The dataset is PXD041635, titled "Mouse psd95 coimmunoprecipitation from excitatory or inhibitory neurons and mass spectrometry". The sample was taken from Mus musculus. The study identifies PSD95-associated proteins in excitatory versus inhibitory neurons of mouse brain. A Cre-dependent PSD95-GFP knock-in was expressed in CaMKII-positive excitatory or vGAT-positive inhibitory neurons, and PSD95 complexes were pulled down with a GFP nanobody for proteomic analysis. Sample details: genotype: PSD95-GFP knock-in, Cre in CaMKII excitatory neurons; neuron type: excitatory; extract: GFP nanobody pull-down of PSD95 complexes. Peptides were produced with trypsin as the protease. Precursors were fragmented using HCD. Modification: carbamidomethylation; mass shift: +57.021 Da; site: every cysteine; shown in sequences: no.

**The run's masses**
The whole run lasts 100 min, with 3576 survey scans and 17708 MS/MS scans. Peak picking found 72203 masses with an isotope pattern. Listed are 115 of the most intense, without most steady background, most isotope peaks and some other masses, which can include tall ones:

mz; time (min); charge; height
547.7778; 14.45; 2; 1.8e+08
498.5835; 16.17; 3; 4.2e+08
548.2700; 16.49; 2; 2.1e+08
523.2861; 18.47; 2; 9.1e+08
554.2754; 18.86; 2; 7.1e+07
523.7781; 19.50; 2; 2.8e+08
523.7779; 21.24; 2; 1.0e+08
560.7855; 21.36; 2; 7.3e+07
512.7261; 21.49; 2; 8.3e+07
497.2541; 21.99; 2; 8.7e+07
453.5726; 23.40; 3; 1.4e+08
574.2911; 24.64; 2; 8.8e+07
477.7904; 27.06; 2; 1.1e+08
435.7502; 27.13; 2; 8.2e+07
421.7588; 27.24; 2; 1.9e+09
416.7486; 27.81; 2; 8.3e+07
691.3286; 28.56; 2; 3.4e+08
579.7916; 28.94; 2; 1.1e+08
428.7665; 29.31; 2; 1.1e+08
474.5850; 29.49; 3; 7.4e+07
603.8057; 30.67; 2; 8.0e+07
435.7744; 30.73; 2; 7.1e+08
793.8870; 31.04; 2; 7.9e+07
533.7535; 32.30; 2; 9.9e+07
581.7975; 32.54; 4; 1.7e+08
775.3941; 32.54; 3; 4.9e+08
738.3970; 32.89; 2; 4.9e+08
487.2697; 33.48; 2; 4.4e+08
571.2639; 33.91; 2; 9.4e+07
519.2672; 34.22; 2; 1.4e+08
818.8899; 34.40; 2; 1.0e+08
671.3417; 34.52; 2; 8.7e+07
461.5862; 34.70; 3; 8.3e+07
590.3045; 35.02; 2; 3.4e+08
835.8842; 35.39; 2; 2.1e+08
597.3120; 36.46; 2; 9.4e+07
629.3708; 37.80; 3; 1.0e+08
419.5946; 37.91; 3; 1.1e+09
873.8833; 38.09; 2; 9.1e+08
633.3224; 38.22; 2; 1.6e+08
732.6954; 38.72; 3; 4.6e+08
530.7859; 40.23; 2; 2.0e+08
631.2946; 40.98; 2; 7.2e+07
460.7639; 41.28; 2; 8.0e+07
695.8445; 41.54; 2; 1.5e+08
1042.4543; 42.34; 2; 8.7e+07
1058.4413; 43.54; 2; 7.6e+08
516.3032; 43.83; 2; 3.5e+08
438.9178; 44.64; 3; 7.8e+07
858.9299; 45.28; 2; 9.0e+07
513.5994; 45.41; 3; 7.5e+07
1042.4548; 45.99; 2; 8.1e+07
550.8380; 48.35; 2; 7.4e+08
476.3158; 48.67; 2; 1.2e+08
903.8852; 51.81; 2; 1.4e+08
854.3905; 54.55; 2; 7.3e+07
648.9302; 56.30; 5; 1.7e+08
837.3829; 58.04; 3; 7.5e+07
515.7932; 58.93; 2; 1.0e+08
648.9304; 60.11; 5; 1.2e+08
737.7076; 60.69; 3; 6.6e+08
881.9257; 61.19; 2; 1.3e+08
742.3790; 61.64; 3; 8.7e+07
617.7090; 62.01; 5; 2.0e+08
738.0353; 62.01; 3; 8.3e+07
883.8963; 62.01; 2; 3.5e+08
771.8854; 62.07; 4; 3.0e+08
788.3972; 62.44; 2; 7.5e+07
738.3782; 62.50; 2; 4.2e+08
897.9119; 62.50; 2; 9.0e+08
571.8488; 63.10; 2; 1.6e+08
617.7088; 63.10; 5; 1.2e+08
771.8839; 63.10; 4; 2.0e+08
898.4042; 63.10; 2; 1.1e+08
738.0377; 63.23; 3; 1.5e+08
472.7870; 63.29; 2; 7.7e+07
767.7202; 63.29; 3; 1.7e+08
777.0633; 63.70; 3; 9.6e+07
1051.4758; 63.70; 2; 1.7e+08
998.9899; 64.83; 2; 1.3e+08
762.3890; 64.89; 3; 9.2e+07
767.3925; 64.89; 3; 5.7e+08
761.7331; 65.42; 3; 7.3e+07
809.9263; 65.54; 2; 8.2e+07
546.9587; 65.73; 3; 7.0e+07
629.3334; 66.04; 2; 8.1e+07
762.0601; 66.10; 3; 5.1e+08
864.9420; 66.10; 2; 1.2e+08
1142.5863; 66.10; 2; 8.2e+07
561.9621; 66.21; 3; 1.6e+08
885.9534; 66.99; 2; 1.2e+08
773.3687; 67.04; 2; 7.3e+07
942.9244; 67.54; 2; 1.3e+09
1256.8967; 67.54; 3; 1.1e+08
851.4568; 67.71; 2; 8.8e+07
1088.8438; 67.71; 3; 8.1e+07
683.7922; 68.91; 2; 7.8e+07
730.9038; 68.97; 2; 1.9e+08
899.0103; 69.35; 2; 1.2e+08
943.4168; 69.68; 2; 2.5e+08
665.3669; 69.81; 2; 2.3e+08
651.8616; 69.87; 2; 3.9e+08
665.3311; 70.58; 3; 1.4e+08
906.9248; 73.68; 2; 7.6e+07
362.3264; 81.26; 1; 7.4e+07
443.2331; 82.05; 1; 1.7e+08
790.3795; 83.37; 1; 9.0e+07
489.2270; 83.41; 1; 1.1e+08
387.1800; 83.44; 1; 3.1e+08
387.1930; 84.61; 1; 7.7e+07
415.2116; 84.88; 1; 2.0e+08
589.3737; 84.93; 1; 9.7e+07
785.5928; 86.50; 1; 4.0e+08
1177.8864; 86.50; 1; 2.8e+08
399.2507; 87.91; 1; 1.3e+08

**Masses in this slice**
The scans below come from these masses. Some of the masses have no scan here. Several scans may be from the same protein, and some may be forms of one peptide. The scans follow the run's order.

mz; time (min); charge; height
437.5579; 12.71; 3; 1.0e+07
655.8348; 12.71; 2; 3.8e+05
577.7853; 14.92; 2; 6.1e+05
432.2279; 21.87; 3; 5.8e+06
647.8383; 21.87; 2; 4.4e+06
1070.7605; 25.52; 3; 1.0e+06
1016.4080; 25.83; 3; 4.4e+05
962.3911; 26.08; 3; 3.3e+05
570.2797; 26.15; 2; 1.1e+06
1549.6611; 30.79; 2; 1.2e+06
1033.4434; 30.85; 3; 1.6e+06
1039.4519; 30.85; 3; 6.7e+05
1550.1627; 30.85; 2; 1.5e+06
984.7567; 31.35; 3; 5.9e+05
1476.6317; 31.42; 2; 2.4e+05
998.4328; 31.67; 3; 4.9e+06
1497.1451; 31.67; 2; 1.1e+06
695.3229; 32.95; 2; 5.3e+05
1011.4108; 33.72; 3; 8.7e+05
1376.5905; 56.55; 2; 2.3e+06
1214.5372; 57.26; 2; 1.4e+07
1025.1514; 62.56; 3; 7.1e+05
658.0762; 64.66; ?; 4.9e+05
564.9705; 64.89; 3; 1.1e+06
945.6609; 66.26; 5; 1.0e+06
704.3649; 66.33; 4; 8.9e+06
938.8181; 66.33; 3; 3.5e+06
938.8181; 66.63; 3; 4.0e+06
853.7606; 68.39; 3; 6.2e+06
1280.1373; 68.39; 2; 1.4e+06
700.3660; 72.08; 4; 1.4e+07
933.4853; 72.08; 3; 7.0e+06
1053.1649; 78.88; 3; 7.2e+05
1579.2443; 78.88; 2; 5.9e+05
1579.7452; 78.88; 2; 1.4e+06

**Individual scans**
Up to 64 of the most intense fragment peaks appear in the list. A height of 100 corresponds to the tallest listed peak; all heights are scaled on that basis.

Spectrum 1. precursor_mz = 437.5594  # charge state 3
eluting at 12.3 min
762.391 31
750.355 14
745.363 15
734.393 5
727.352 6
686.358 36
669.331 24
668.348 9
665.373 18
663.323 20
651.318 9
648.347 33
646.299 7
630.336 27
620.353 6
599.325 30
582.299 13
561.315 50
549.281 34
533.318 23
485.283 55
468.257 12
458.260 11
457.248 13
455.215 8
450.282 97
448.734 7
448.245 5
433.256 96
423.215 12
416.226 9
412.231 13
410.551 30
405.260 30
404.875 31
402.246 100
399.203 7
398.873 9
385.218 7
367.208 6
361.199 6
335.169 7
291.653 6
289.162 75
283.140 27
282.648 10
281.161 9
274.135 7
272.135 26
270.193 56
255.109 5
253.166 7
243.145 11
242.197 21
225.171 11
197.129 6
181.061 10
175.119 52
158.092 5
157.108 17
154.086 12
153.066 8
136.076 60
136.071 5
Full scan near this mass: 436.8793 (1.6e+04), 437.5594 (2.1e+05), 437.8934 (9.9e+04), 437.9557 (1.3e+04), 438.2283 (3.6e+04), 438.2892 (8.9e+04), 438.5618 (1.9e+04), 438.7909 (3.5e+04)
Fragment matches: 136.08 -> imm(Y) | 157.11 -> y1-H2O | 158.09 -> y1-NH3 | 175.12 -> y1 | 242.20 -> a2 | 253.17 -> b2-NH3 | 270.19 -> b2 | 272.14 -> y2-NH3 | 281.16 -> b4 2+ | 289.16 -> y2 | 385.22 -> y3-NH3 | 402.25 -> y3 | 405.26 -> a3 | 416.23 -> b3-NH3 | 433.26 -> b3 | 455.22 -> b7 2+ | 485.28 -> y4-CH4SO | 533.32 -> a4 | 549.28 -> y4 | 561.32 -> b4 | 599.33 -> y5-CH4SO | 620.35 -> a5 | 630.34 -> b5-H2O | 646.30 -> y5-NH3 | 648.35 -> b5 | 663.32 -> y5 | 686.36 -> y6-CH4SO | 734.39 -> a6 | 745.36 -> b6-NH3 | 750.36 -> y6 | 762.39 -> b6
Likeliest peptide: RIYQSNM[Oxidation]LNR
How sure: very strong, 99%
Source protein: Glutamate receptor ionotropic, NMDA 2B (Grin2b, Q01097)

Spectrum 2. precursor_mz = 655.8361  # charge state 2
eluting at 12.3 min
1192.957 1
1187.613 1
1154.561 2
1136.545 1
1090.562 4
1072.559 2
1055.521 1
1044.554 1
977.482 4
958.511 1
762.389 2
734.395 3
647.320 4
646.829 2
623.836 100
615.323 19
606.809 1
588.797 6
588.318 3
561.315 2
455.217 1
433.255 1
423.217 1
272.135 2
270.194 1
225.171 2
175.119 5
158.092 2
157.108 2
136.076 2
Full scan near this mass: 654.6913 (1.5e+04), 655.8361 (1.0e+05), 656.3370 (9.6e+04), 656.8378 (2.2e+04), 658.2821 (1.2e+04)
The same neutral mass as scan 1, in a different charge state and at about the same time. Shared peaks include that scan's b2, b3, b4, b6, b7 2+ and y1.
Fragment matches: 136.08 -> imm(Y) | 157.11 -> y1-H2O | 158.09 -> y1-NH3 | 175.12 -> y1 | 270.19 -> b2 | 272.14 -> y2-NH3 | 433.26 -> b3 | 455.22 -> b7 2+ | 561.32 -> b4 | 623.84 -> precursor-CH4SO 2+ | 646.83 -> precursor-H2O 2+ | 647.32 -> precursor-NH3 2+ | 734.40 -> a6 | 762.39 -> b6 | 958.51 -> b8-CH4SO | 977.48 -> y8-CH4SO | 1072.56 -> b9-CH4SO | 1090.56 -> y9-CH4SO | 1136.55 -> b9 | 1154.56 -> y9
Likeliest peptide: RIYQSNM[Oxidation]LNR
How sure: very strong, 99%
Source protein: Glutamate receptor ionotropic, NMDA 2B (Grin2b, Q01097)

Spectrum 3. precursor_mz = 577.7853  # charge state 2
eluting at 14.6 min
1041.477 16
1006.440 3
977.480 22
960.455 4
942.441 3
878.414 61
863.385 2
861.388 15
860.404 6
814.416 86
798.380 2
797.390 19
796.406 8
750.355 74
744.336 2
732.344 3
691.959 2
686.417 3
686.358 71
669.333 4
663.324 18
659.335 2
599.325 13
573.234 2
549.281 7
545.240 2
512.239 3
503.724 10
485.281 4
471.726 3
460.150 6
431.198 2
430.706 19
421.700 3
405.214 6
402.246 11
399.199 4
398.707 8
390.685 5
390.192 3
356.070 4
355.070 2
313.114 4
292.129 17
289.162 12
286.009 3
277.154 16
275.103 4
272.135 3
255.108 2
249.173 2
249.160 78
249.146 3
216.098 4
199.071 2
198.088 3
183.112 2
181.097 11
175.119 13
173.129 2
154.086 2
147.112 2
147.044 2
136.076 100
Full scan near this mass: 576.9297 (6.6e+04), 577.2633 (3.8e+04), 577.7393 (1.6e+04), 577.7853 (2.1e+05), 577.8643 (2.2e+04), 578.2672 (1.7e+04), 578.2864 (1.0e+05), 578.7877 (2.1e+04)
Compared with scan 1, this peptide measures about 156.10 Da lighter. The peaks in common include that scan's y1, y2, y3, y4, y5 and y6. Shifted by that mass: scan 1's b3 to 277.15 (b2 here), b4 to 405.21 (b3 here).
Fragment matches: 136.08 -> imm(Y) | 175.12 -> y1 | 198.09 -> int QS-H2O | 216.10 -> int QS | 249.16 -> a2 | 272.14 -> y2-NH3 | 277.15 -> b2 | 289.16 -> y2 | 292.13 -> int YQ | 402.25 -> y3 | 405.21 -> b3 | 430.71 -> y7-H2O 2+ | 431.20 -> y7-NH3 2+ | 485.28 -> y4-CH4SO | 512.24 -> y8-H2O 2+ | 549.28 -> y4 | 599.33 -> y5-CH4SO | 663.32 -> y5 | 686.36 -> y6-CH4SO | 732.34 -> y6-H2O | 750.36 -> y6 | 814.42 -> y7-CH4SO | 860.40 -> y7-H2O | 861.39 -> y7-NH3 | 878.41 -> y7 | 977.48 -> y8-CH4SO | 1041.48 -> y8
Likeliest peptide: IYQSNM[Oxidation]LNR
How sure: very strong, 99%
Source protein: Glutamate receptor ionotropic, NMDA 2B (Grin2b, Q01097)

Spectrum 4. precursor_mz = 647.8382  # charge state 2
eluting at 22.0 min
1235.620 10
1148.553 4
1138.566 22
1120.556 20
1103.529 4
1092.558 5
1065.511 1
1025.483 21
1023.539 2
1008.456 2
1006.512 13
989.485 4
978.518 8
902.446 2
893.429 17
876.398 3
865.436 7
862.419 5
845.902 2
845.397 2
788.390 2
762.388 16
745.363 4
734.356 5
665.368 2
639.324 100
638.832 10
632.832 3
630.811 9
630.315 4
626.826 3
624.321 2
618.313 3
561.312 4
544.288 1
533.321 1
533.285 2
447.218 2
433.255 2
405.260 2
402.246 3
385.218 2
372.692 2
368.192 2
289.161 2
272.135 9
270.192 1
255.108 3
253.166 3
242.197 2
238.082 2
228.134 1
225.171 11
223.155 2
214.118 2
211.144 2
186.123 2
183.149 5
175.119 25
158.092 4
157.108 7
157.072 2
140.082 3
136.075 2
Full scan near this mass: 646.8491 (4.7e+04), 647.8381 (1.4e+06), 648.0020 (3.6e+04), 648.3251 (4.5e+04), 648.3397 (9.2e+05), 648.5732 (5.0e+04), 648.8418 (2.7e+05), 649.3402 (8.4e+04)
Relative to scan 1, the neutral mass is about 15.99 Da lighter. The peaks in common include that scan's b2, b3, b4, b6, y1, y2 and y3. Shifted by that mass, divided by the ion's charge: scan 1's b7 2+ to 447.22, y4 to 533.29, y6 to 734.36.
Fragment matches: 136.08 -> imm(Y) | 157.11 -> y1-H2O | 158.09 -> y1-NH3 | 175.12 -> y1 | 228.13 -> int LN | 242.20 -> a2 | 253.17 -> b2-NH3 | 270.19 -> b2 | 272.14 -> y2-NH3 | 289.16 -> y2 | 372.69 -> b6-H2O 2+ | 385.22 -> y3-NH3 | 402.25 -> y3 | 405.26 -> a3 | 433.26 -> b3 | 447.22 -> b7 2+ | 533.29 -> y4 | 533.32 -> a4 | 544.29 -> b4-NH3 | 561.31 -> b4 | 638.83 -> precursor-H2O 2+ | 639.32 -> precursor-NH3 2+ | 734.36 -> y6 | 745.36 -> b6-NH3 | 762.39 -> b6 | 845.40 -> y7-NH3 | 862.42 -> y7 | 865.44 -> a7 | 876.40 -> b7-NH3 | 893.43 -> b7 | 978.52 -> a8 | 989.49 -> b8-NH3 | 1006.51 -> b8 | 1008.46 -> y8-NH3 | 1025.48 -> y8 | 1092.56 -> a9 | 1103.53 -> b9-NH3 | 1120.56 -> b9 | 1138.57 -> y9
Likeliest peptide: RIYQSNMLNR
How sure: very strong, 99%
Source protein: Glutamate receptor ionotropic, NMDA 2B (Grin2b, Q01097)

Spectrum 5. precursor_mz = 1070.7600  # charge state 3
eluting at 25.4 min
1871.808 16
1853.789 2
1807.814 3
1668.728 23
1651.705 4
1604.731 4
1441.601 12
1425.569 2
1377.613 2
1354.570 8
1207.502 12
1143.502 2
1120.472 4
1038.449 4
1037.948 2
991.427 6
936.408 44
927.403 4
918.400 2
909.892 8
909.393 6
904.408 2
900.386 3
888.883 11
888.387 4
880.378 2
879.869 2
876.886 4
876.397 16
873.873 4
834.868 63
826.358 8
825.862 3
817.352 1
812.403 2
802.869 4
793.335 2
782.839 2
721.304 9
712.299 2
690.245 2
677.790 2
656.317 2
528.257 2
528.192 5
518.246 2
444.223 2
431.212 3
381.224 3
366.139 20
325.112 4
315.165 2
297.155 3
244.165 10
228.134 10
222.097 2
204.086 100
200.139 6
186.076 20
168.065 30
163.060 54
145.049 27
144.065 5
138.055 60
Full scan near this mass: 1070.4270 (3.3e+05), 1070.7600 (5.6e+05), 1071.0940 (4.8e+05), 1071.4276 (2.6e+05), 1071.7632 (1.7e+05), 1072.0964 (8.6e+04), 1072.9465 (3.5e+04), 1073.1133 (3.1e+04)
Fragment matches: 138.06 -> oxonium HexNAc fragment | 144.07 -> oxonium HexNAc fragment | 168.07 -> oxonium HexNAc-2H2O | 186.08 -> oxonium HexNAc-H2O | 200.14 -> a2 | 204.09 -> oxonium HexNAc | 228.13 -> b2 | 244.17 -> y2 | 297.16 -> b3-H2O | 315.17 -> b3 | 366.14 -> oxonium HexHexNAc | 381.22 -> y3 | 444.22 -> b4-H2O | 528.19 -> oxonium Hex2HexNAc | 528.26 -> y4 | 656.32 -> y5 | 677.79 -> y11 2+ | 712.30 -> y12-H2O 2+ | 721.30 -> y12 2+ | 793.34 -> b7 | 812.40 -> y7-CH4SO | 834.87 -> Y0 2+ | 876.40 -> y7 | 936.41 -> Y1 2+ | 991.43 -> y8 | 1037.95 -> Y2 2+ | 1038.45 -> Y2 2+ iso1 | 1120.47 -> y9 | 1143.50 -> y10-CH4SO | 1207.50 -> y10 | 1354.57 -> y11 | 1425.57 -> b12 | 1441.60 -> y12 | 1668.73 -> Y0 | 1871.81 -> Y1
Likeliest peptide: N[Glycan:HexNAc2Hex7]LSFSEDGYQM[Oxidation]HPK at M+1
How sure: strong, 90%
Source protein: Glutamate receptor ionotropic, NMDA 2B (Grin2b, Q01097)

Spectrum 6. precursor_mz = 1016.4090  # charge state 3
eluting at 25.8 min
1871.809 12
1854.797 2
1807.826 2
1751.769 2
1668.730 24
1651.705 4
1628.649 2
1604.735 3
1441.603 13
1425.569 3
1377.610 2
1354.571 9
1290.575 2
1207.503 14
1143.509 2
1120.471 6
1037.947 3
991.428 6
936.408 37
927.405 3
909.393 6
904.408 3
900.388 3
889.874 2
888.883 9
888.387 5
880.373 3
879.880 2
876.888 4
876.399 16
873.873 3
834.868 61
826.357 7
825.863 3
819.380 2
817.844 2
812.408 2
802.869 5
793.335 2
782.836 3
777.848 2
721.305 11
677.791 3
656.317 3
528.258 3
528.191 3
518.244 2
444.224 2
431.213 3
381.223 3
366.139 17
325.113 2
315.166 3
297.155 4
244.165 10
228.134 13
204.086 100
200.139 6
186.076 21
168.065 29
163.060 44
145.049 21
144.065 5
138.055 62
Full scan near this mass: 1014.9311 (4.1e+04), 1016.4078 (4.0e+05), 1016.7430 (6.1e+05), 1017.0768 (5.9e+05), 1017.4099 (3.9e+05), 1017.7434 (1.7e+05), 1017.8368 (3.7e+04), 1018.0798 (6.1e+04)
Fragment matches: 138.06 -> oxonium HexNAc fragment | 144.07 -> oxonium HexNAc fragment | 168.07 -> oxonium HexNAc-2H2O | 186.08 -> oxonium HexNAc-H2O | 200.14 -> a2 | 204.09 -> oxonium HexNAc | 228.13 -> b2 | 244.17 -> y2 | 297.16 -> b3-H2O | 315.17 -> b3 | 366.14 -> oxonium HexHexNAc | 381.22 -> y3 | 444.22 -> b4-H2O | 528.19 -> oxonium Hex2HexNAc | 528.26 -> y4 | 656.32 -> y5 | 677.79 -> y11 2+ | 721.31 -> y12 2+ | 777.85 -> y13 2+ | 793.34 -> b7 | 812.41 -> y7-CH4SO | 819.38 -> y6 | 834.87 -> Y0 2+ | 876.40 -> y7 | 936.41 -> Y1 2+ | 991.43 -> y8 | 1037.95 -> Y2 2+ | 1120.47 -> y9 | 1143.51 -> y10-CH4SO | 1207.50 -> y10 | 1290.58 -> y11-CH4SO | 1354.57 -> y11 | 1377.61 -> y12-CH4SO | 1425.57 -> b12 | 1441.60 -> y12 | 1668.73 -> Y0 | 1871.81 -> Y1
Likeliest peptide: N[Glycan:HexNAc2Hex6]LSFSEDGYQM[Oxidation]HPK
How sure: strong, 90%
Source protein: Glutamate receptor ionotropic, NMDA 2B (Grin2b, Q01097)

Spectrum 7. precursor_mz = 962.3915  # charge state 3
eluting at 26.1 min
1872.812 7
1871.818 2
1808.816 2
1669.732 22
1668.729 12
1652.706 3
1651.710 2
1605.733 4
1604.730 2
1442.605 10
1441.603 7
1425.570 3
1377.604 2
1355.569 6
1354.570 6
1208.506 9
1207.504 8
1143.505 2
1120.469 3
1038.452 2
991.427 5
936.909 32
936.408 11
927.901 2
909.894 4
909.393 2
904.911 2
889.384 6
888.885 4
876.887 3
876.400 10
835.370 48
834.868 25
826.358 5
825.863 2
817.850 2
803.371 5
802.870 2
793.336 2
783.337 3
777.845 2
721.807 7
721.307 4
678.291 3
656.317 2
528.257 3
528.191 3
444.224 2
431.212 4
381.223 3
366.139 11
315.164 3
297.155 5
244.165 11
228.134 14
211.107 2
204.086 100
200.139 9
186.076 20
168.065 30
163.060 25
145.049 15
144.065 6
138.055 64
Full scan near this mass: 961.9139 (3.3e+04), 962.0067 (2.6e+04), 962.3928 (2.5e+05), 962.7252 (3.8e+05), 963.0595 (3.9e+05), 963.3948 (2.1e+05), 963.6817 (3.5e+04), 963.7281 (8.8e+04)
Fragment matches: 138.06 -> oxonium HexNAc fragment | 144.07 -> oxonium HexNAc fragment | 168.07 -> oxonium HexNAc-2H2O | 186.08 -> oxonium HexNAc-H2O | 200.14 -> a2 | 204.09 -> oxonium HexNAc | 211.11 -> b2-NH3 | 228.13 -> b2 | 244.17 -> y2 | 297.16 -> b3-H2O | 315.16 -> b3 | 366.14 -> oxonium HexHexNAc | 381.22 -> y3 | 444.22 -> b4-H2O | 528.19 -> oxonium Hex2HexNAc | 528.26 -> y4 | 656.32 -> y5 | 721.31 -> y12 2+ | 777.85 -> y13 2+ | 793.34 -> b7 | 834.87 -> Y0 2+ | 835.37 -> Y0 2+ iso1 | 876.40 -> y7 | 936.41 -> Y1 2+ | 991.43 -> y8 | 1120.47 -> y9 | 1143.51 -> y10-CH4SO | 1207.50 -> y10 | 1208.51 -> y10 iso1 | 1354.57 -> y11 | 1355.57 -> y11 iso1 | 1377.60 -> y12-CH4SO | 1425.57 -> b12 | 1441.60 -> y12 | 1442.61 -> y12 iso1 | 1668.73 -> Y0 | 1669.73 -> Y0 iso1 | 1871.82 -> Y1
Likeliest peptide: N[Glycan:HexNAc2Hex5]LSFSEDGYQM[Oxidation]HPK
How sure: strong, 90%
Source protein: Glutamate receptor ionotropic, NMDA 2B (Grin2b, Q01097)

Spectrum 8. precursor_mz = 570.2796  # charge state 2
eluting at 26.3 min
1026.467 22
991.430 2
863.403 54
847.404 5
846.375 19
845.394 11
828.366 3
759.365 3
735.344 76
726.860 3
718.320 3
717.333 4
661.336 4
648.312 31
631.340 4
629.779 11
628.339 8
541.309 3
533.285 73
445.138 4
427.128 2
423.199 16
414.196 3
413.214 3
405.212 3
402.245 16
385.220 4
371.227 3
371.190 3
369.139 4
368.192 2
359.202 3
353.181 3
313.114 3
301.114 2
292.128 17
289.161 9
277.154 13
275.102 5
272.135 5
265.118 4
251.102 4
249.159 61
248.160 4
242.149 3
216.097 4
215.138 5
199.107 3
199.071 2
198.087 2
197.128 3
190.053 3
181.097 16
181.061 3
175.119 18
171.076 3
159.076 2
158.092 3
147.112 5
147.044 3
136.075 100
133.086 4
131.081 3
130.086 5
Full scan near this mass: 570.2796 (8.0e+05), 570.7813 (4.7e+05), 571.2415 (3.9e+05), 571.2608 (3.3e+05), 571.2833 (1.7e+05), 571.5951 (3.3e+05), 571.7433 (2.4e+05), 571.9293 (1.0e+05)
Compared with scan 3, this peptide measures about 15.01 Da lighter. Shared peaks include scan 3's b2, b3, y1, y2 and y3. Moved by the same mass: scan 3's y5 to 648.31, y6 to 735.34, y7 to 863.40, y8 to 1026.47.
Fragment matches: 136.08 -> imm(Y) | 158.09 -> y1-NH3 | 175.12 -> y1 | 198.09 -> int QS-H2O | 216.10 -> int QS | 249.16 -> a2 | 272.14 -> y2-NH3 | 277.15 -> b2 | 289.16 -> y2 | 292.13 -> int YQ | 385.22 -> y3-NH3 | 402.25 -> y3 | 405.21 -> b3 | 423.20 -> y7-H2O 2+ | 533.29 -> y4 | 648.31 -> y5 | 717.33 -> y6-H2O | 718.32 -> y6-NH3 | 735.34 -> y6 | 845.39 -> y7-H2O | 846.38 -> y7-NH3 | 863.40 -> y7 | 1026.47 -> y8
Likeliest peptide: IYQSN[Deamidated]MLNR
How sure: very strong, 99%
Source protein: Glutamate receptor ionotropic, NMDA 2B (Grin2b, Q01097)

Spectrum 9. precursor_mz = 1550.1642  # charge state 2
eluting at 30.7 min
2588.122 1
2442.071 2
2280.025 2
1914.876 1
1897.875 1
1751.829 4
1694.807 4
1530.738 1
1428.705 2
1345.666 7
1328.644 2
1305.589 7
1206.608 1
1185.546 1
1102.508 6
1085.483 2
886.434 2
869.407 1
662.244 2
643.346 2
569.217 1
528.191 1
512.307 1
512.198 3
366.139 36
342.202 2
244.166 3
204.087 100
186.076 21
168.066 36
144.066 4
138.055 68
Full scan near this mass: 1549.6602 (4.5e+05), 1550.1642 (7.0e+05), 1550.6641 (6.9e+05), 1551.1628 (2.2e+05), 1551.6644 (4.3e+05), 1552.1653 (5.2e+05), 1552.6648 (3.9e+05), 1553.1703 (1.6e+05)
Fragment matches: 138.06 -> oxonium HexNAc fragment | 144.07 -> oxonium HexNAc fragment | 168.07 -> oxonium HexNAc-2H2O | 186.08 -> oxonium HexNAc-H2O | 204.09 -> oxonium HexNAc | 244.17 -> y2 | 342.20 -> b3 | 366.14 -> oxonium HexHexNAc | 512.20 -> oxonium HexHexNAcFuc | 512.31 -> b5 | 528.19 -> oxonium Hex2HexNAc | 643.35 -> b6 | 869.41 -> b8-NH3 | 886.43 -> b8 | 1085.48 -> b10-NH3 | 1102.51 -> b10 | 1345.67 -> Y0 | 1694.81 -> Y1+Fuc | 1751.83 -> Y2 | 1897.88 -> Y2+Fuc
Likeliest peptide: VELVAMNETDPK plus an N-glycan near 1753 Da; its composition is open, taking the precursor as the M+1 isotope peak
How sure: strong, 90%
Source protein: Glutamate receptor ionotropic, NMDA 2B (Grin2b, Q01097)

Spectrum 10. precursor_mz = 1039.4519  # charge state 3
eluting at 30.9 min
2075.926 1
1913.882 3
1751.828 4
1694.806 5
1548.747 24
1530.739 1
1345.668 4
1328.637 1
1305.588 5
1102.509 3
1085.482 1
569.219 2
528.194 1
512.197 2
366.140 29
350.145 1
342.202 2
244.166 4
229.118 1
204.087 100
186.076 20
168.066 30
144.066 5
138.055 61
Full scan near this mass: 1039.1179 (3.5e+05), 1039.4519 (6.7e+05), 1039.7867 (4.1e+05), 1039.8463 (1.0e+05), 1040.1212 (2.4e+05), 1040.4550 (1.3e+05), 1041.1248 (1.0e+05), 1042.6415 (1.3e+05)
Fragment matches: 138.06 -> oxonium HexNAc fragment | 144.07 -> oxonium HexNAc fragment | 168.07 -> oxonium HexNAc-2H2O | 186.08 -> oxonium HexNAc-H2O | 204.09 -> oxonium HexNAc | 229.12 -> b2 | 244.17 -> y2 | 342.20 -> b3 | 366.14 -> oxonium HexHexNAc | 512.20 -> oxonium HexHexNAcFuc | 528.19 -> oxonium Hex2HexNAc | 1085.48 -> b10-NH3 | 1102.51 -> b10 | 1345.67 -> Y0 | 1548.75 -> Y1 | 1694.81 -> Y1+Fuc | 1751.83 -> Y2 | 1913.88 -> Y3 | 2075.93 -> Y4
Likeliest peptide: VELVAMNETDPK with an N-glycan of about 1769 Da, composition not settled, taking the precursor as the M+2 isotope peak
How sure: strong, 90%
Source protein: Glutamate receptor ionotropic, NMDA 2B (Grin2b, Q01097)

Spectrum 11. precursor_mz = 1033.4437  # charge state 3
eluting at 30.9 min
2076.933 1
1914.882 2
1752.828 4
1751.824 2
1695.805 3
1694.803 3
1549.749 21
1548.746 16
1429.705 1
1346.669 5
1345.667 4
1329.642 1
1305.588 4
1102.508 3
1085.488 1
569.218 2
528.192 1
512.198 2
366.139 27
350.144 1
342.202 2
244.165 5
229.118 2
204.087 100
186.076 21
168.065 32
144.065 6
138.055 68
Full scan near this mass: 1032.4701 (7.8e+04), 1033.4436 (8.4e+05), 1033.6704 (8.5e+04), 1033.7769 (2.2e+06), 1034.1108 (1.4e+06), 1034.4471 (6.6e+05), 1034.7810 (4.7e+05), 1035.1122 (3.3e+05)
Fragment matches: 138.06 -> oxonium HexNAc fragment | 144.07 -> oxonium HexNAc fragment | 168.07 -> oxonium HexNAc-2H2O | 186.08 -> oxonium HexNAc-H2O | 204.09 -> oxonium HexNAc | 229.12 -> b2 | 244.17 -> y2 | 342.20 -> b3 | 366.14 -> oxonium HexHexNAc | 512.20 -> oxonium HexHexNAcFuc | 528.19 -> oxonium Hex2HexNAc | 1085.49 -> b10-NH3 | 1102.51 -> b10 | 1345.67 -> Y0 | 1346.67 -> Y0 iso1 | 1548.75 -> Y1 | 1549.75 -> Y1 iso1 | 1694.80 -> Y1+Fuc | 1695.81 -> Y1+Fuc iso1 | 1751.82 -> Y2 | 1752.83 -> Y2 iso1
Likeliest peptide: VELVAMNETDPK with an N-glycan of about 1753 Da, composition not settled
How sure: strong, 90%
Source protein: Glutamate receptor ionotropic, NMDA 2B (Grin2b, Q01097)

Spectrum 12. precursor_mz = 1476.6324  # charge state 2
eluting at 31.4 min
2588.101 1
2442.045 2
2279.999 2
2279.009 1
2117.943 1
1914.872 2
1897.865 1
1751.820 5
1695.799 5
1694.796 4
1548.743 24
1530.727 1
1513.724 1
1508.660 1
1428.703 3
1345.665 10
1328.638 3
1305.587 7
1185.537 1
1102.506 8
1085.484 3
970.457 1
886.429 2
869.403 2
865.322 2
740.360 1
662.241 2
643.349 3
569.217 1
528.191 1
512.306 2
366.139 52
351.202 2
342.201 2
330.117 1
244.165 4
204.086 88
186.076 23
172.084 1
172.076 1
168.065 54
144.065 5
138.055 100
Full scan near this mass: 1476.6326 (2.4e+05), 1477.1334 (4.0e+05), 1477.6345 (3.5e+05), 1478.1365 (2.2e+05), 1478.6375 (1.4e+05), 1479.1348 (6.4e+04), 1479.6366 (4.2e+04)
Fragment matches: 138.06 -> oxonium HexNAc fragment | 144.07 -> oxonium HexNAc fragment | 168.07 -> oxonium HexNAc-2H2O | 186.08 -> oxonium HexNAc-H2O | 204.09 -> oxonium HexNAc | 244.17 -> y2 | 342.20 -> b3 | 366.14 -> oxonium HexHexNAc | 512.31 -> b5 | 528.19 -> oxonium Hex2HexNAc | 643.35 -> b6 | 740.36 -> b7-NH3 | 869.40 -> b8-NH3 | 886.43 -> b8 | 970.46 -> b9-NH3 | 1085.48 -> b10-NH3 | 1102.51 -> b10 | 1345.67 -> Y0 | 1548.74 -> Y1 | 1694.80 -> Y1+Fuc | 1695.80 -> Y1+Fuc iso1 | 1751.82 -> Y2 | 1897.87 -> Y2+Fuc
Likeliest peptide: VELVAMN[Glycan:HexNAc4Hex4Fuc1]ETDPK
How sure: strong, 90%
Source protein: Glutamate receptor ionotropic, NMDA 2B (Grin2b, Q01097)

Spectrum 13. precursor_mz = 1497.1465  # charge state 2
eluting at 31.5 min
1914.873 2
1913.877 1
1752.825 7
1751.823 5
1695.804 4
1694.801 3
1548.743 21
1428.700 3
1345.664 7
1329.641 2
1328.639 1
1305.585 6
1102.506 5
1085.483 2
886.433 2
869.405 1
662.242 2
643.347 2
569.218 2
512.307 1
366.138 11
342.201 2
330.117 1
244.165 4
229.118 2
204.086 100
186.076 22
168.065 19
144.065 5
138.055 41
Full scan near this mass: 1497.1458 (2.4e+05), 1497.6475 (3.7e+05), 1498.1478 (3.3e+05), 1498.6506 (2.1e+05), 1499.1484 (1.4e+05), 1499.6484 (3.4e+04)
Fragment matches: 138.06 -> oxonium HexNAc fragment | 144.07 -> oxonium HexNAc fragment | 168.07 -> oxonium HexNAc-2H2O | 186.08 -> oxonium HexNAc-H2O | 204.09 -> oxonium HexNAc | 229.12 -> b2 | 244.17 -> y2 | 342.20 -> b3 | 366.14 -> oxonium HexHexNAc | 512.31 -> b5 | 643.35 -> b6 | 869.41 -> b8-NH3 | 886.43 -> b8 | 1085.48 -> b10-NH3 | 1102.51 -> b10 | 1345.66 -> Y0 | 1548.74 -> Y1 | 1694.80 -> Y1+Fuc | 1695.80 -> Y1+Fuc iso1 | 1751.82 -> Y2 | 1752.83 -> Y2 iso1 | 1913.88 -> Y3 | 1914.87 -> Y3 iso1
Likeliest peptide: VELVAMN[Glycan:HexNAc5Hex3Fuc1]ETDPK
How sure: strong, 90%
Source protein: Glutamate receptor ionotropic, NMDA 2B (Grin2b, Q01097)

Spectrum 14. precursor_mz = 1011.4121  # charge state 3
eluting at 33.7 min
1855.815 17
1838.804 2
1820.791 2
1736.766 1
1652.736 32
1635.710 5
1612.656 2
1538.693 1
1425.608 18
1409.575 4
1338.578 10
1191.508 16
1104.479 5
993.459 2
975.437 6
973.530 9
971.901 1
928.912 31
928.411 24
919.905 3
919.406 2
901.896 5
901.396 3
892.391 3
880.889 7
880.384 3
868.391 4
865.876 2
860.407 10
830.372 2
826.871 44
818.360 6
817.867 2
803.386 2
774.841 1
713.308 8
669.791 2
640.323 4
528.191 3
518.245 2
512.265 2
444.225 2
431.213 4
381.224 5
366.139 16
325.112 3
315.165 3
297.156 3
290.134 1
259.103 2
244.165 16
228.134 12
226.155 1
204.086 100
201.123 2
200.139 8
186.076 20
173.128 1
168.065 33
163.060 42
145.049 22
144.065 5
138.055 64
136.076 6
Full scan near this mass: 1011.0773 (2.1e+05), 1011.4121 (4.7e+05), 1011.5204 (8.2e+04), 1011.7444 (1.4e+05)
Fragment matches: 136.08 -> imm(Y) | 138.06 -> oxonium HexNAc fragment | 144.07 -> oxonium HexNAc fragment | 168.07 -> oxonium HexNAc-2H2O | 173.13 -> int LS-CO | 186.08 -> oxonium HexNAc-H2O | 200.14 -> a2 | 201.12 -> int LS | 204.09 -> oxonium HexNAc | 226.16 -> y2-H2O | 228.13 -> b2 | 244.17 -> y2 | 297.16 -> b3-H2O | 315.17 -> b3 | 366.14 -> oxonium HexHexNAc | 381.22 -> y3 | 444.23 -> b4-H2O | 512.27 -> y4 | 528.19 -> oxonium Hex2HexNAc | 640.32 -> y5 | 669.79 -> y11 2+ | 713.31 -> y12 2+ | 803.39 -> y6 | 826.87 -> Y0 2+ | 860.41 -> y7 | 928.41 -> Y1 2+ | 928.91 -> Y1 2+ iso1 | 975.44 -> y8 | 1104.48 -> y9 | 1191.51 -> y10 | 1338.58 -> y11 | 1409.58 -> b12 | 1425.61 -> y12 | 1538.69 -> y13 | 1652.74 -> Y0 | 1855.82 -> Y1
Likeliest peptide: N[Glycan:HexNAc2Hex6]LSFSEDGYQMHPK at M+1
How sure: strong, 90%
Source protein: Glutamate receptor ionotropic, NMDA 2B (Grin2b, Q01097)

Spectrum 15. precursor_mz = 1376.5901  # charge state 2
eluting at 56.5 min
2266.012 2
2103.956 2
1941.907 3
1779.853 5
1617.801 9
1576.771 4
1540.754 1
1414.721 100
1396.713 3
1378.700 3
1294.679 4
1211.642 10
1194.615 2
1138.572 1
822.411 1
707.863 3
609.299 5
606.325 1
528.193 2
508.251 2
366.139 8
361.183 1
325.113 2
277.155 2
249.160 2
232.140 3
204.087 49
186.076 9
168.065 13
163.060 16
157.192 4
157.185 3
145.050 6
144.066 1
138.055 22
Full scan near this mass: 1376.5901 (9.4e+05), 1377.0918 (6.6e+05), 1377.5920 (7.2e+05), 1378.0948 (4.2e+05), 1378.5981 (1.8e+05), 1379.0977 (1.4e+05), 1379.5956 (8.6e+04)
Fragment matches: 138.06 -> oxonium HexNAc fragment | 144.07 -> oxonium HexNAc fragment | 168.07 -> oxonium HexNAc-2H2O | 186.08 -> oxonium HexNAc-H2O | 204.09 -> oxonium HexNAc | 232.14 -> y2 | 249.16 -> a2 | 277.16 -> b2 | 361.18 -> y3 | 366.14 -> oxonium HexHexNAc | 508.25 -> y4 | 528.19 -> oxonium Hex2HexNAc | 606.33 -> Y0 2+ | 609.30 -> y5 | 707.86 -> Y1 2+ | 822.41 -> y7 | 1211.64 -> Y0 | 1414.72 -> Y1 | 1617.80 -> Y2 | 1779.85 -> Y3 | 1941.91 -> Y4 | 2103.96 -> Y5
Likeliest peptide: YLIN[Glycan:HexNAc2Hex7]VTFEGR
How sure: strong, 90%
Source protein: Glutamate receptor ionotropic, NMDA 2B (Grin2b, Q01097)

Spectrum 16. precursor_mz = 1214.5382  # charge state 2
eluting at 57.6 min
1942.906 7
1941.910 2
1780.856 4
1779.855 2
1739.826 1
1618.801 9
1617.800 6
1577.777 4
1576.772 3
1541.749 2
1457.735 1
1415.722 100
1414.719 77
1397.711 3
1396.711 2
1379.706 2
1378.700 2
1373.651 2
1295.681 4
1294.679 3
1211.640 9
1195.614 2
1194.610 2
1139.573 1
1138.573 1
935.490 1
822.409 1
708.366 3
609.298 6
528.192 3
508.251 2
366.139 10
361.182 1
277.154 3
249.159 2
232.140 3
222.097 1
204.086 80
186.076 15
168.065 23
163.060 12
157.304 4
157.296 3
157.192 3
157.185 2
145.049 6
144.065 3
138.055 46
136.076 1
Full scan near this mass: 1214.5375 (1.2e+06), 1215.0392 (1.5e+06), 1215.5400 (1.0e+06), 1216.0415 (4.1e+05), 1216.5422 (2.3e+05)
Fragment matches: 136.08 -> imm(Y) | 138.06 -> oxonium HexNAc fragment | 144.07 -> oxonium HexNAc fragment | 168.07 -> oxonium HexNAc-2H2O | 186.08 -> oxonium HexNAc-H2O | 204.09 -> oxonium HexNAc | 232.14 -> y2 | 249.16 -> a2 | 277.15 -> b2 | 361.18 -> y3 | 366.14 -> oxonium HexHexNAc | 508.25 -> y4 | 528.19 -> oxonium Hex2HexNAc | 609.30 -> y5 | 708.37 -> y6 | 822.41 -> y7 | 935.49 -> y8 | 1211.64 -> Y0 | 1414.72 -> Y1 | 1415.72 -> Y1 iso1 | 1617.80 -> Y2 | 1618.80 -> Y2 iso1 | 1779.86 -> Y3 | 1780.86 -> Y3 iso1 | 1941.91 -> Y4
Likeliest peptide: YLIN[Glycan:HexNAc2Hex5]VTFEGR
How sure: strong, 90%
Source protein: Glutamate receptor ionotropic, NMDA 2B (Grin2b, Q01097)

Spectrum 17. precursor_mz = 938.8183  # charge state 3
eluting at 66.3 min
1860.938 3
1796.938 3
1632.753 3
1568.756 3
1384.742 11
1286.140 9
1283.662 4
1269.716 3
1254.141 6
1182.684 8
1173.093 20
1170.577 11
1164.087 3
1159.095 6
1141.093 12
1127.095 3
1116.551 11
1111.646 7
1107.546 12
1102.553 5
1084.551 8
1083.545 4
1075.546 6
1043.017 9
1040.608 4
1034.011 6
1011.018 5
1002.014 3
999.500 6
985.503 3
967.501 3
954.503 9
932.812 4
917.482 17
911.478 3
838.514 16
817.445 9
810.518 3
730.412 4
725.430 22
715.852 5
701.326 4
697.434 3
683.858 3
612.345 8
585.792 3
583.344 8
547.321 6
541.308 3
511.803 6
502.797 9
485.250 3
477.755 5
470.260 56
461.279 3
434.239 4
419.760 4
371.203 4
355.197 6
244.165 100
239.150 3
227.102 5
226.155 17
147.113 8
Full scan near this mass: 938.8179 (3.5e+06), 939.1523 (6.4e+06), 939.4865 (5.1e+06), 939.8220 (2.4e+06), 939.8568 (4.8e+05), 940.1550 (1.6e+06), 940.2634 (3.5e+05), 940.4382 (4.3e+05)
Fragment matches: 147.11 -> y1 | 226.16 -> y2-H2O | 227.10 -> int PE | 239.15 -> b2-NH3 | 244.17 -> y2 | 355.20 -> y3-H2O | 371.20 -> b3 | 419.76 -> b8 2+ | 461.28 -> b9-H2O 2+ | 470.26 -> y4 | 477.76 -> y8 2+ | 485.25 -> int HSFI | 511.80 -> b10-H2O 2+ | 541.31 -> b5 | 547.32 -> b11-H2O 2+ | 583.34 -> y5 | 585.79 -> y10 2+ | 612.35 -> b6 | 683.86 -> y12-CH4SO 2+ | 697.43 -> a7 | 715.85 -> y12 2+ | 725.43 -> b7 | 730.41 -> y6 | 810.52 -> a8 | 817.45 -> y7 | 838.51 -> b8 | 917.48 -> precursor-CH4SO 3+ | 932.81 -> precursor-H2O 3+ | 954.50 -> y8 | 999.50 -> b19 2+ | 1034.01 -> b20-H2O 2+ | 1040.61 -> b10 | 1043.02 -> b20 2+ | 1083.55 -> y9 | 1107.55 -> b21-H2O 2+ | 1111.65 -> b11 | 1116.55 -> b21 2+ | 1164.09 -> b22-H2O 2+ | 1170.58 -> y10 | 1173.09 -> b22 2+ | 1182.68 -> b12 | 1269.72 -> b13 | 1283.66 -> y11 | 1286.14 -> b24 2+ | 1384.74 -> b14 | 1568.76 -> y14-CH4SO | 1632.75 -> y14 | 1796.94 -> b18-CH4SO | 1860.94 -> b18
Likeliest peptide: VRDGIAIITTAASDM[Oxidation]LSEHSFIPEPK
How sure: very strong, 99%
Source protein: Glutamate receptor ionotropic, NMDA 2B (Grin2b, Q01097)

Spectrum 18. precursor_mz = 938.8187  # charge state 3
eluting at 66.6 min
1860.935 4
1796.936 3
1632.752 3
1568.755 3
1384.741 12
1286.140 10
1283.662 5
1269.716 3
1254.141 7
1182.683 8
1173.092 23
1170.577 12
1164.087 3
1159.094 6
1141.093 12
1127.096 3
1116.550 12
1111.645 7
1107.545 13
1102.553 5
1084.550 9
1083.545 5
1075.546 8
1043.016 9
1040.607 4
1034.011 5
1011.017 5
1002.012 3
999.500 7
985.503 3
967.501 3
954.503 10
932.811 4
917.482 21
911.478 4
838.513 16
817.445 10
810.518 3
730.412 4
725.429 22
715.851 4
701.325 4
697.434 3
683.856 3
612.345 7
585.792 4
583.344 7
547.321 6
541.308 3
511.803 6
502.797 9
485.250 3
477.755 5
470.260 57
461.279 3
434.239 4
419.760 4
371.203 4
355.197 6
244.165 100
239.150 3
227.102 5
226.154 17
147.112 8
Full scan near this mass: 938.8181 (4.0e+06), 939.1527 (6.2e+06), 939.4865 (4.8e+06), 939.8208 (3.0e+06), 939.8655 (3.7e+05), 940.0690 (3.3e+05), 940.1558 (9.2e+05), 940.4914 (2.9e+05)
Same precursor as scan 17 and at about the same time. Shared peaks include that scan's y8, y8 2+, y9, y10, y10 2+, y11, y12 2+ and y14.
Fragment matches: 147.11 -> y1 | 226.15 -> y2-H2O | 227.10 -> int PE | 239.15 -> b2-NH3 | 244.17 -> y2 | 355.20 -> y3-H2O | 371.20 -> b3 | 419.76 -> b8 2+ | 461.28 -> b9-H2O 2+ | 470.26 -> y4 | 477.76 -> y8 2+ | 485.25 -> int HSFI | 511.80 -> b10-H2O 2+ | 541.31 -> b5 | 547.32 -> b11-H2O 2+ | 583.34 -> y5 | 585.79 -> y10 2+ | 612.35 -> b6 | 683.86 -> y12-CH4SO 2+ | 697.43 -> a7 | 715.85 -> y12 2+ | 725.43 -> b7 | 730.41 -> y6 | 810.52 -> a8 | 817.45 -> y7 | 838.51 -> b8 | 917.48 -> precursor-CH4SO 3+ | 932.81 -> precursor-H2O 3+ | 954.50 -> y8 | 999.50 -> b19 2+ | 1034.01 -> b20-H2O 2+ | 1040.61 -> b10 | 1043.02 -> b20 2+ | 1083.55 -> y9 | 1107.55 -> b21-H2O 2+ | 1111.65 -> b11 | 1116.55 -> b21 2+ | 1164.09 -> b22-H2O 2+ | 1170.58 -> y10 | 1173.09 -> b22 2+ | 1182.68 -> b12 | 1269.72 -> b13 | 1283.66 -> y11 | 1286.14 -> b24 2+ | 1384.74 -> b14 | 1568.76 -> y14-CH4SO | 1632.75 -> y14 | 1796.94 -> b18-CH4SO | 1860.94 -> b18
Likeliest peptide: VRDGIAIITTAASDM[Oxidation]LSEHSFIPEPK
How sure: very strong, 99%
Source protein: Glutamate receptor ionotropic, NMDA 2B (Grin2b, Q01097)

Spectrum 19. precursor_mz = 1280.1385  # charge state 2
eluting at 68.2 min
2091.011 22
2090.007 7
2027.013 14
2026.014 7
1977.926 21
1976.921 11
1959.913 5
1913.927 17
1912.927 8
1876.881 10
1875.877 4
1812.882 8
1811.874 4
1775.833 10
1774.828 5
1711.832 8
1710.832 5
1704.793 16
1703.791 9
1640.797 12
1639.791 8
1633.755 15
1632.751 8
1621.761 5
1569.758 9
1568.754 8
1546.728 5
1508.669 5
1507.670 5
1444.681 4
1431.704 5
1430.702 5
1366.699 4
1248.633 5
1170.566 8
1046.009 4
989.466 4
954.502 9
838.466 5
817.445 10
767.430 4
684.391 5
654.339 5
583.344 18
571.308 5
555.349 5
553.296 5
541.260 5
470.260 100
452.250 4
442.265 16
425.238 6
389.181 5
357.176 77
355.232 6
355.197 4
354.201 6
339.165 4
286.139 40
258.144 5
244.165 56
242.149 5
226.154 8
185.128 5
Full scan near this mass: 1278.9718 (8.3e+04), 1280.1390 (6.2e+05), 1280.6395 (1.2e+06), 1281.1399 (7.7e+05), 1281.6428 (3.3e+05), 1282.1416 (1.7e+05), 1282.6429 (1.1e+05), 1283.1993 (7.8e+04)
Relative to scan 17, this peptide measures about 255.17 Da lighter. Recurring here: that scan's y2, y7, y8, y10 and y14. Shifted by that mass: scan 17's b5 to 286.14 (b3 here), b6 to 357.18 (b4 here), b7 to 470.26 (b5 here), b8 to 583.34 (b6 here).
Fragment matches: 185.13 -> int IA | 226.15 -> y2-H2O | 242.15 -> int GIA | 244.17 -> y2 | 258.14 -> a3 | 286.14 -> b3 | 339.17 -> b4-H2O | 355.20 -> y3-H2O | 355.23 -> int GIAI | 357.18 -> b4 | 442.27 -> a5 | 452.25 -> b5-H2O | 470.26 -> b5 | 555.35 -> a6 | 583.34 -> b6 | 684.39 -> b7 | 767.43 -> b8-H2O | 817.45 -> y7 | 838.47 -> b9-H2O | 954.50 -> y8 | 1170.57 -> y10 | 1366.70 -> y12-CH4SO | 1430.70 -> y12 | 1431.70 -> y12 iso1 | 1568.75 -> y14-CH4SO | 1569.76 -> y14-CH4SO iso1 | 1632.75 -> y14 | 1633.76 -> y14 iso1 | 1639.79 -> y15-CH4SO | 1640.80 -> y15-CH4SO iso1 | 1703.79 -> y15 | 1704.79 -> y15 iso1 | 1710.83 -> y16-CH4SO | 1711.83 -> y16-CH4SO iso1 | 1774.83 -> y16 | 1775.83 -> y16 iso1 | 1811.87 -> y17-CH4SO | 1812.88 -> y17-CH4SO iso1 | 1875.88 -> y17 | 1912.93 -> y18-CH4SO | 1913.93 -> y18-CH4SO iso1 | 1959.91 -> y18-NH3 | 1976.92 -> b19 | 1977.93 -> b19 iso1 | 2026.01 -> y19-CH4SO | 2027.01 -> y19-CH4SO iso1 | 2090.01 -> b20
Likeliest peptide: DGIAIITTAASDM[Oxidation]LSEHSFIPEPK
How sure: very strong, 99%
Source protein: Glutamate receptor ionotropic, NMDA 2B (Grin2b, Q01097)

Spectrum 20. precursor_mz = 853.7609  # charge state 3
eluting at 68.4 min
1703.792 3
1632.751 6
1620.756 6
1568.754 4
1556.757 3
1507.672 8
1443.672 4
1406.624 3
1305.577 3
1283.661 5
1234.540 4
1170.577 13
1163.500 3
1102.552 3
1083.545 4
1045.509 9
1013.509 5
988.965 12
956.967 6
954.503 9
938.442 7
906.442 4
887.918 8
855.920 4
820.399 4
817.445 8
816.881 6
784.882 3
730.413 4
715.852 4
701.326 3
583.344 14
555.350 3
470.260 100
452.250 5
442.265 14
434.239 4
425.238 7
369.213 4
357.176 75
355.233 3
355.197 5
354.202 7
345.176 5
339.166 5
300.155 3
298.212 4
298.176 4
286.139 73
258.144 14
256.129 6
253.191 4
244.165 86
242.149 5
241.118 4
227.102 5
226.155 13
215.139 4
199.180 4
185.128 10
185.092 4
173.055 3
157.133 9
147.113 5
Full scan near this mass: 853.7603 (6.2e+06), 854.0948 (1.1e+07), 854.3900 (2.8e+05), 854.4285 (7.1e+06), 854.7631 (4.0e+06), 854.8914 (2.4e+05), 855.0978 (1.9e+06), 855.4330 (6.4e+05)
Same neutral mass as scan 19, at another charge and at about the same time. Shared peaks include scan 19's b5, b6, y2, y7, y8, y10, y14 and y15.
Fragment matches: 147.11 -> y1 | 157.13 -> int IA-CO | 173.06 -> b2 | 185.13 -> int IA | 215.14 -> int IT | 226.16 -> y2-H2O | 227.10 -> int PE | 242.15 -> int GIA | 244.17 -> y2 | 258.14 -> a3 | 286.14 -> b3 | 298.21 -> int IAI | 339.17 -> b4-H2O | 345.18 -> int TTAA | 355.20 -> y3-H2O | 355.23 -> int GIAI | 357.18 -> b4 | 442.27 -> a5 | 452.25 -> b5-H2O | 470.26 -> b5 | 555.35 -> a6 | 583.34 -> b6 | 715.85 -> y12 2+ | 730.41 -> y6 | 784.88 -> y14-CH4SO 2+ | 816.88 -> y14 2+ | 817.45 -> y7 | 855.92 -> y16-CH4SO 2+ | 887.92 -> y16 2+ | 906.44 -> y17-CH4SO 2+ | 938.44 -> y17 2+ | 954.50 -> y8 | 988.97 -> b19 2+ | 1045.51 -> b20 2+ | 1083.55 -> y9 | 1170.58 -> y10 | 1283.66 -> y11 | 1568.75 -> y14-CH4SO | 1632.75 -> y14 | 1703.79 -> y15
Likeliest peptide: DGIAIITTAASDM[Oxidation]LSEHSFIPEPK
How sure: very strong, 99%
Source protein: Glutamate receptor ionotropic, NMDA 2B (Grin2b, Q01097)

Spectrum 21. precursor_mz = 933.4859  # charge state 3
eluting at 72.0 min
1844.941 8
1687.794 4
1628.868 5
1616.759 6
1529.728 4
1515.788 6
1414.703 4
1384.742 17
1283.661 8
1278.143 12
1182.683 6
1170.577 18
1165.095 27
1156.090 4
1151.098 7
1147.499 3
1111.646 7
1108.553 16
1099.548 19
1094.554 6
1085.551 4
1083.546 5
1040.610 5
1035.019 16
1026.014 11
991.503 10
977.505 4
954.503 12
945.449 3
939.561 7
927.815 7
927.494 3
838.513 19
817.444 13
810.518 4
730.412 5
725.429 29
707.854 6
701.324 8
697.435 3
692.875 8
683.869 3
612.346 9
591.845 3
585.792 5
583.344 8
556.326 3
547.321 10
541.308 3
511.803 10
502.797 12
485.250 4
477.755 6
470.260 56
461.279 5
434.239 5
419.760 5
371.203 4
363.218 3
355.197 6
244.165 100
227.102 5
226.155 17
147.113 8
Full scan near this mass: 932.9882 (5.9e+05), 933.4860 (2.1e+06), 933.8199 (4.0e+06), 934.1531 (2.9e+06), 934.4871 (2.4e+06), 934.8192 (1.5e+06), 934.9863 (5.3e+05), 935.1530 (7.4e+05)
Relative to scan 17, this peptide measures about 16.00 Da lighter. The peaks in common include scan 17's y6, y7, y8, y8 2+, y9, y10, y10 2+ and y11. Moved by the same mass, divided by the ion's charge: that scan's b18 to 1844.94, b19 2+ to 991.50, b20 2+ to 1035.02, b21 2+ to 1108.55, b22 2+ to 1165.10.
Fragment matches: 147.11 -> y1 | 226.16 -> y2-H2O | 227.10 -> int PE | 244.17 -> y2 | 355.20 -> y3-H2O | 363.22 -> b7 2+ | 371.20 -> b3 | 419.76 -> b8 2+ | 461.28 -> b9-H2O 2+ | 470.26 -> y4 | 477.76 -> y8 2+ | 485.25 -> int HSFI | 511.80 -> b10-H2O 2+ | 541.31 -> b5 | 547.32 -> b11-H2O 2+ | 556.33 -> b11 2+ | 583.34 -> y5 | 585.79 -> y10 2+ | 591.85 -> b12 2+ | 612.35 -> b6 | 683.87 -> b14-H2O 2+ | 692.88 -> b14 2+ | 697.44 -> a7 | 707.85 -> y12 2+ | 725.43 -> b7 | 730.41 -> y6 | 810.52 -> a8 | 817.44 -> y7 | 838.51 -> b8 | 927.82 -> precursor-NH3 3+ | 939.56 -> b9 | 954.50 -> y8 | 991.50 -> b19 2+ | 1026.01 -> b20-H2O 2+ | 1035.02 -> b20 2+ | 1040.61 -> b10 | 1083.55 -> y9 | 1099.55 -> b21-H2O 2+ | 1108.55 -> b21 2+ | 1111.65 -> b11 | 1156.09 -> b22-H2O 2+ | 1165.10 -> b22 2+ | 1170.58 -> y10 | 1182.68 -> b12 | 1278.14 -> b24 2+ | 1283.66 -> y11 | 1384.74 -> b14 | 1414.70 -> y12 | 1515.79 -> b15 | 1529.73 -> y13 | 1616.76 -> y14 | 1628.87 -> b16 | 1687.79 -> y15 | 1844.94 -> b18
Likeliest peptide: VRDGIAIITTAASDMLSEHSFIPEPK
How sure: very strong, 99%
Source protein: Glutamate receptor ionotropic, NMDA 2B (Grin2b, Q01097)

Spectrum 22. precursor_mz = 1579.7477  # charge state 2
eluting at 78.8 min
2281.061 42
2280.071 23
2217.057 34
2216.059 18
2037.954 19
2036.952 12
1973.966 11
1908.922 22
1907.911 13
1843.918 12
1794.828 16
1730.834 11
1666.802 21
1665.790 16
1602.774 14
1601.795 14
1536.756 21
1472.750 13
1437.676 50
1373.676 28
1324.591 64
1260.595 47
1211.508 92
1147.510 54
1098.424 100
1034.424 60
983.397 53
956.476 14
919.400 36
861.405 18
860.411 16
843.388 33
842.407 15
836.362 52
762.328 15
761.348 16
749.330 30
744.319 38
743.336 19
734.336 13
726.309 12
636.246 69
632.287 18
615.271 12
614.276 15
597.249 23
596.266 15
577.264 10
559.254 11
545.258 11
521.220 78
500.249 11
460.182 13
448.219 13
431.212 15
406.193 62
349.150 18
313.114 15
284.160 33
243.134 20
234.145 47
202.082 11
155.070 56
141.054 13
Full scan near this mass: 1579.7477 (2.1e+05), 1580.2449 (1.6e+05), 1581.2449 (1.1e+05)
Fragment matches: 202.08 -> int NS | 234.15 -> y2 | 243.13 -> int IE | 284.16 -> b3-H2O | 349.15 -> int NSF | 406.19 -> y4 | 431.21 -> b4 | 448.22 -> int NSFV | 521.22 -> y5 | 545.26 -> b5 | 614.28 -> b6-H2O | 632.29 -> b6 | 636.25 -> y6 | 749.33 -> y7 | 761.35 -> b7-H2O | 762.33 -> b7-NH3 | 836.36 -> y8 | 860.41 -> b8-H2O | 861.41 -> b8-NH3 | 919.40 -> y9-CH4SO | 983.40 -> y9 | 1034.42 -> y10-CH4SO | 1098.42 -> y10 | 1147.51 -> y11-CH4SO | 1211.51 -> y11 | 1260.60 -> y12-CH4SO | 1324.59 -> y12 | 1373.68 -> y13-CH4SO | 1437.68 -> y13 | 1472.75 -> y14-CH4SO | 1536.76 -> y14 | 1601.80 -> y15-CH4SO | 1665.79 -> y15 | 1666.80 -> y15 iso1 | 1730.83 -> y16-CH4SO | 1794.83 -> y16 | 1843.92 -> y17-CH4SO | 1907.91 -> y17 | 1908.92 -> y17 iso1 | 2036.95 -> y18 | 2037.95 -> y18 iso1 | 2216.06 -> y20-CH4SO | 2217.06 -> y20-CH4SO iso1 | 2280.07 -> y20 | 2281.06 -> y20 iso1
Likeliest peptide: STIENSFVGWELEEVLLLDM[Oxidation]SLDDGDSK at M+1
How sure: very strong, 99%
Source protein: Glutamate receptor ionotropic, NMDA 2B (Grin2b, Q01097)

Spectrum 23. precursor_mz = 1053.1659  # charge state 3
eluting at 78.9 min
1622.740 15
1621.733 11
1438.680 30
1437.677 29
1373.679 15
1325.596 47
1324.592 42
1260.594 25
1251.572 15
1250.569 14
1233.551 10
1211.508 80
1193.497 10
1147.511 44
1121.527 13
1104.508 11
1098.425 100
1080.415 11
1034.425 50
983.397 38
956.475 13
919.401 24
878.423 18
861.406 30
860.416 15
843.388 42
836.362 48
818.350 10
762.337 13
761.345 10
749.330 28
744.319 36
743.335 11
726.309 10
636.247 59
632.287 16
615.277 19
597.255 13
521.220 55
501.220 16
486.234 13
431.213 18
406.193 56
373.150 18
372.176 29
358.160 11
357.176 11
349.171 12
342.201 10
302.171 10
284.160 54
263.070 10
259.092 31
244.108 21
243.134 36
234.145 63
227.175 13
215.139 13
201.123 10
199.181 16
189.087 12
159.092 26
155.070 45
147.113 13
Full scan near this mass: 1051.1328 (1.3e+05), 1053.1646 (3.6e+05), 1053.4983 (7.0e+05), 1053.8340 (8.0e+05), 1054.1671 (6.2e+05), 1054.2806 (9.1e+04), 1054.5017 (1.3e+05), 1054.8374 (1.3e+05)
Fragment matches: 147.11 -> y1 | 159.09 -> imm(W) | 189.09 -> b2 | 199.18 -> int LL-CO | 201.12 -> int SL | 215.14 -> int TI | 227.18 -> int LL | 234.15 -> y2 | 243.13 -> int IE | 244.11 -> int GW | 259.09 -> int EE | 263.07 -> int DM[Oxidation] | 284.16 -> b3-H2O | 302.17 -> b3 | 342.20 -> int EVL | 349.17 -> y3 | 357.18 -> int IEN | 358.16 -> int EEV | 372.18 -> int ELE | 373.15 -> int GWE | 406.19 -> y4 | 431.21 -> b4 | 486.23 -> int GWEL | 501.22 -> int ELEE | 521.22 -> y5 | 597.26 -> y11-H2O 2+ | 632.29 -> b6 | 636.25 -> y6 | 749.33 -> y7 | 761.35 -> b7-H2O | 818.35 -> y8-H2O | 836.36 -> y8 | 860.42 -> b8-H2O | 861.41 -> b8-NH3 | 878.42 -> b8 | 919.40 -> y9-CH4SO | 983.40 -> y9 | 1034.43 -> y10-CH4SO | 1080.42 -> y10-H2O | 1098.43 -> y10 | 1104.51 -> b10-NH3 | 1121.53 -> b10 | 1147.51 -> y11-CH4SO | 1193.50 -> y11-H2O | 1211.51 -> y11 | 1233.55 -> b11-NH3 | 1250.57 -> b11 | 1251.57 -> b11 iso1 | 1260.59 -> y12-CH4SO | 1324.59 -> y12 | 1325.60 -> y12 iso1 | 1373.68 -> y13-CH4SO | 1437.68 -> y13 | 1438.68 -> y13 iso1 | 1621.73 -> b14 | 1622.74 -> b14 iso1
Likeliest peptide: STIENSFVGWELEEVLLLDM[Oxidation]SLDDGDSK
How sure: very strong, 99%
Source protein: Glutamate receptor ionotropic, NMDA 2B (Grin2b, Q01097)

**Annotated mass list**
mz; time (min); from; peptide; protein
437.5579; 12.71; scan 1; RIYQSNM[Oxidation]LNR; Grin2b
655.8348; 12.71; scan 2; RIYQSNM[Oxidation]LNR; Grin2b
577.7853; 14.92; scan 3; IYQSNM[Oxidation]LNR; Grin2b
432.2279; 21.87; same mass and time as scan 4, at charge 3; RIYQSNMLNR; Grin2b
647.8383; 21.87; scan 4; RIYQSNMLNR; Grin2b
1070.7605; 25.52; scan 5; N[Glycan:HexNAc2Hex7]LSFSEDGYQM[Oxidation]HPK at M+1; Grin2b
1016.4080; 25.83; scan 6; N[Glycan:HexNAc2Hex6]LSFSEDGYQM[Oxidation]HPK; Grin2b
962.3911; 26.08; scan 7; N[Glycan:HexNAc2Hex5]LSFSEDGYQM[Oxidation]HPK; Grin2b
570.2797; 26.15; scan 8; IYQSN[Deamidated]MLNR; Grin2b
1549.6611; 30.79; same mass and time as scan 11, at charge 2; VELVAMNETDPK with an N-glycan of about 1753 Da, composition not settled; Grin2b
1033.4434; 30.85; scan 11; VELVAMNETDPK plus an N-glycan near 1753 Da; its composition is open; Grin2b
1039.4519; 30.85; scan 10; VELVAMNETDPK with an N-glycan of about 1769 Da, composition not settled, taking the precursor as the M+2 isotope peak; Grin2b
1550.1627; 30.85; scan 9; VELVAMNETDPK, glycosylated (about 1753 Da of glycan, composition uncertain), taking the precursor as the M+1 isotope peak; Grin2b
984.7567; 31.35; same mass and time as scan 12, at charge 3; VELVAMN[Glycan:HexNAc4Hex4Fuc1]ETDPK; Grin2b
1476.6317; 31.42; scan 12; VELVAMN[Glycan:HexNAc4Hex4Fuc1]ETDPK; Grin2b
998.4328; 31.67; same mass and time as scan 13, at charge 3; VELVAMN[Glycan:HexNAc5Hex3Fuc1]ETDPK; Grin2b
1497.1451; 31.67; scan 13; VELVAMN[Glycan:HexNAc5Hex3Fuc1]ETDPK; Grin2b
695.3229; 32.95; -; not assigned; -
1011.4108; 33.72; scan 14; N[Glycan:HexNAc2Hex6]LSFSEDGYQMHPK at M+1; Grin2b
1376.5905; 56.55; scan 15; YLIN[Glycan:HexNAc2Hex7]VTFEGR; Grin2b
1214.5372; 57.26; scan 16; YLIN[Glycan:HexNAc2Hex5]VTFEGR; Grin2b
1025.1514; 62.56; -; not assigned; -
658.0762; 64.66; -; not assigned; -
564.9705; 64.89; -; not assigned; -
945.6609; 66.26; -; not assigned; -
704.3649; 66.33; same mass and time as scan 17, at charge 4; VRDGIAIITTAASDM[Oxidation]LSEHSFIPEPK; Grin2b
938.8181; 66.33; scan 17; VRDGIAIITTAASDM[Oxidation]LSEHSFIPEPK; Grin2b
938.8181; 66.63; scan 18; VRDGIAIITTAASDM[Oxidation]LSEHSFIPEPK; Grin2b
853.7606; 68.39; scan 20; DGIAIITTAASDM[Oxidation]LSEHSFIPEPK; Grin2b
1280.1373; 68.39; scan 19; DGIAIITTAASDM[Oxidation]LSEHSFIPEPK; Grin2b
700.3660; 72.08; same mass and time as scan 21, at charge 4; VRDGIAIITTAASDMLSEHSFIPEPK; Grin2b
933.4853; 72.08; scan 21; VRDGIAIITTAASDMLSEHSFIPEPK; Grin2b
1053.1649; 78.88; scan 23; STIENSFVGWELEEVLLLDM[Oxidation]SLDDGDSK; Grin2b
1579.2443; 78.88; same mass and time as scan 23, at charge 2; STIENSFVGWELEEVLLLDM[Oxidation]SLDDGDSK; Grin2b
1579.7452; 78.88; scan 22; STIENSFVGWELEEVLLLDM[Oxidation]SLDDGDSK at M+1; Grin2b

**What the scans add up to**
- Scans 1, 2, 3, 4, 5, 6, 7, 8, 9, 10, 11, 12, 13, 14, 15, 16, 17, 18, 19, 20, 21, 22 and 23: 8 peptides of Glutamate receptor ionotropic, NMDA 2B (Grin2b, Q01097). These scans cover residues 68-79, 188-215, 293-318 and 328-361 of its 1482 residues.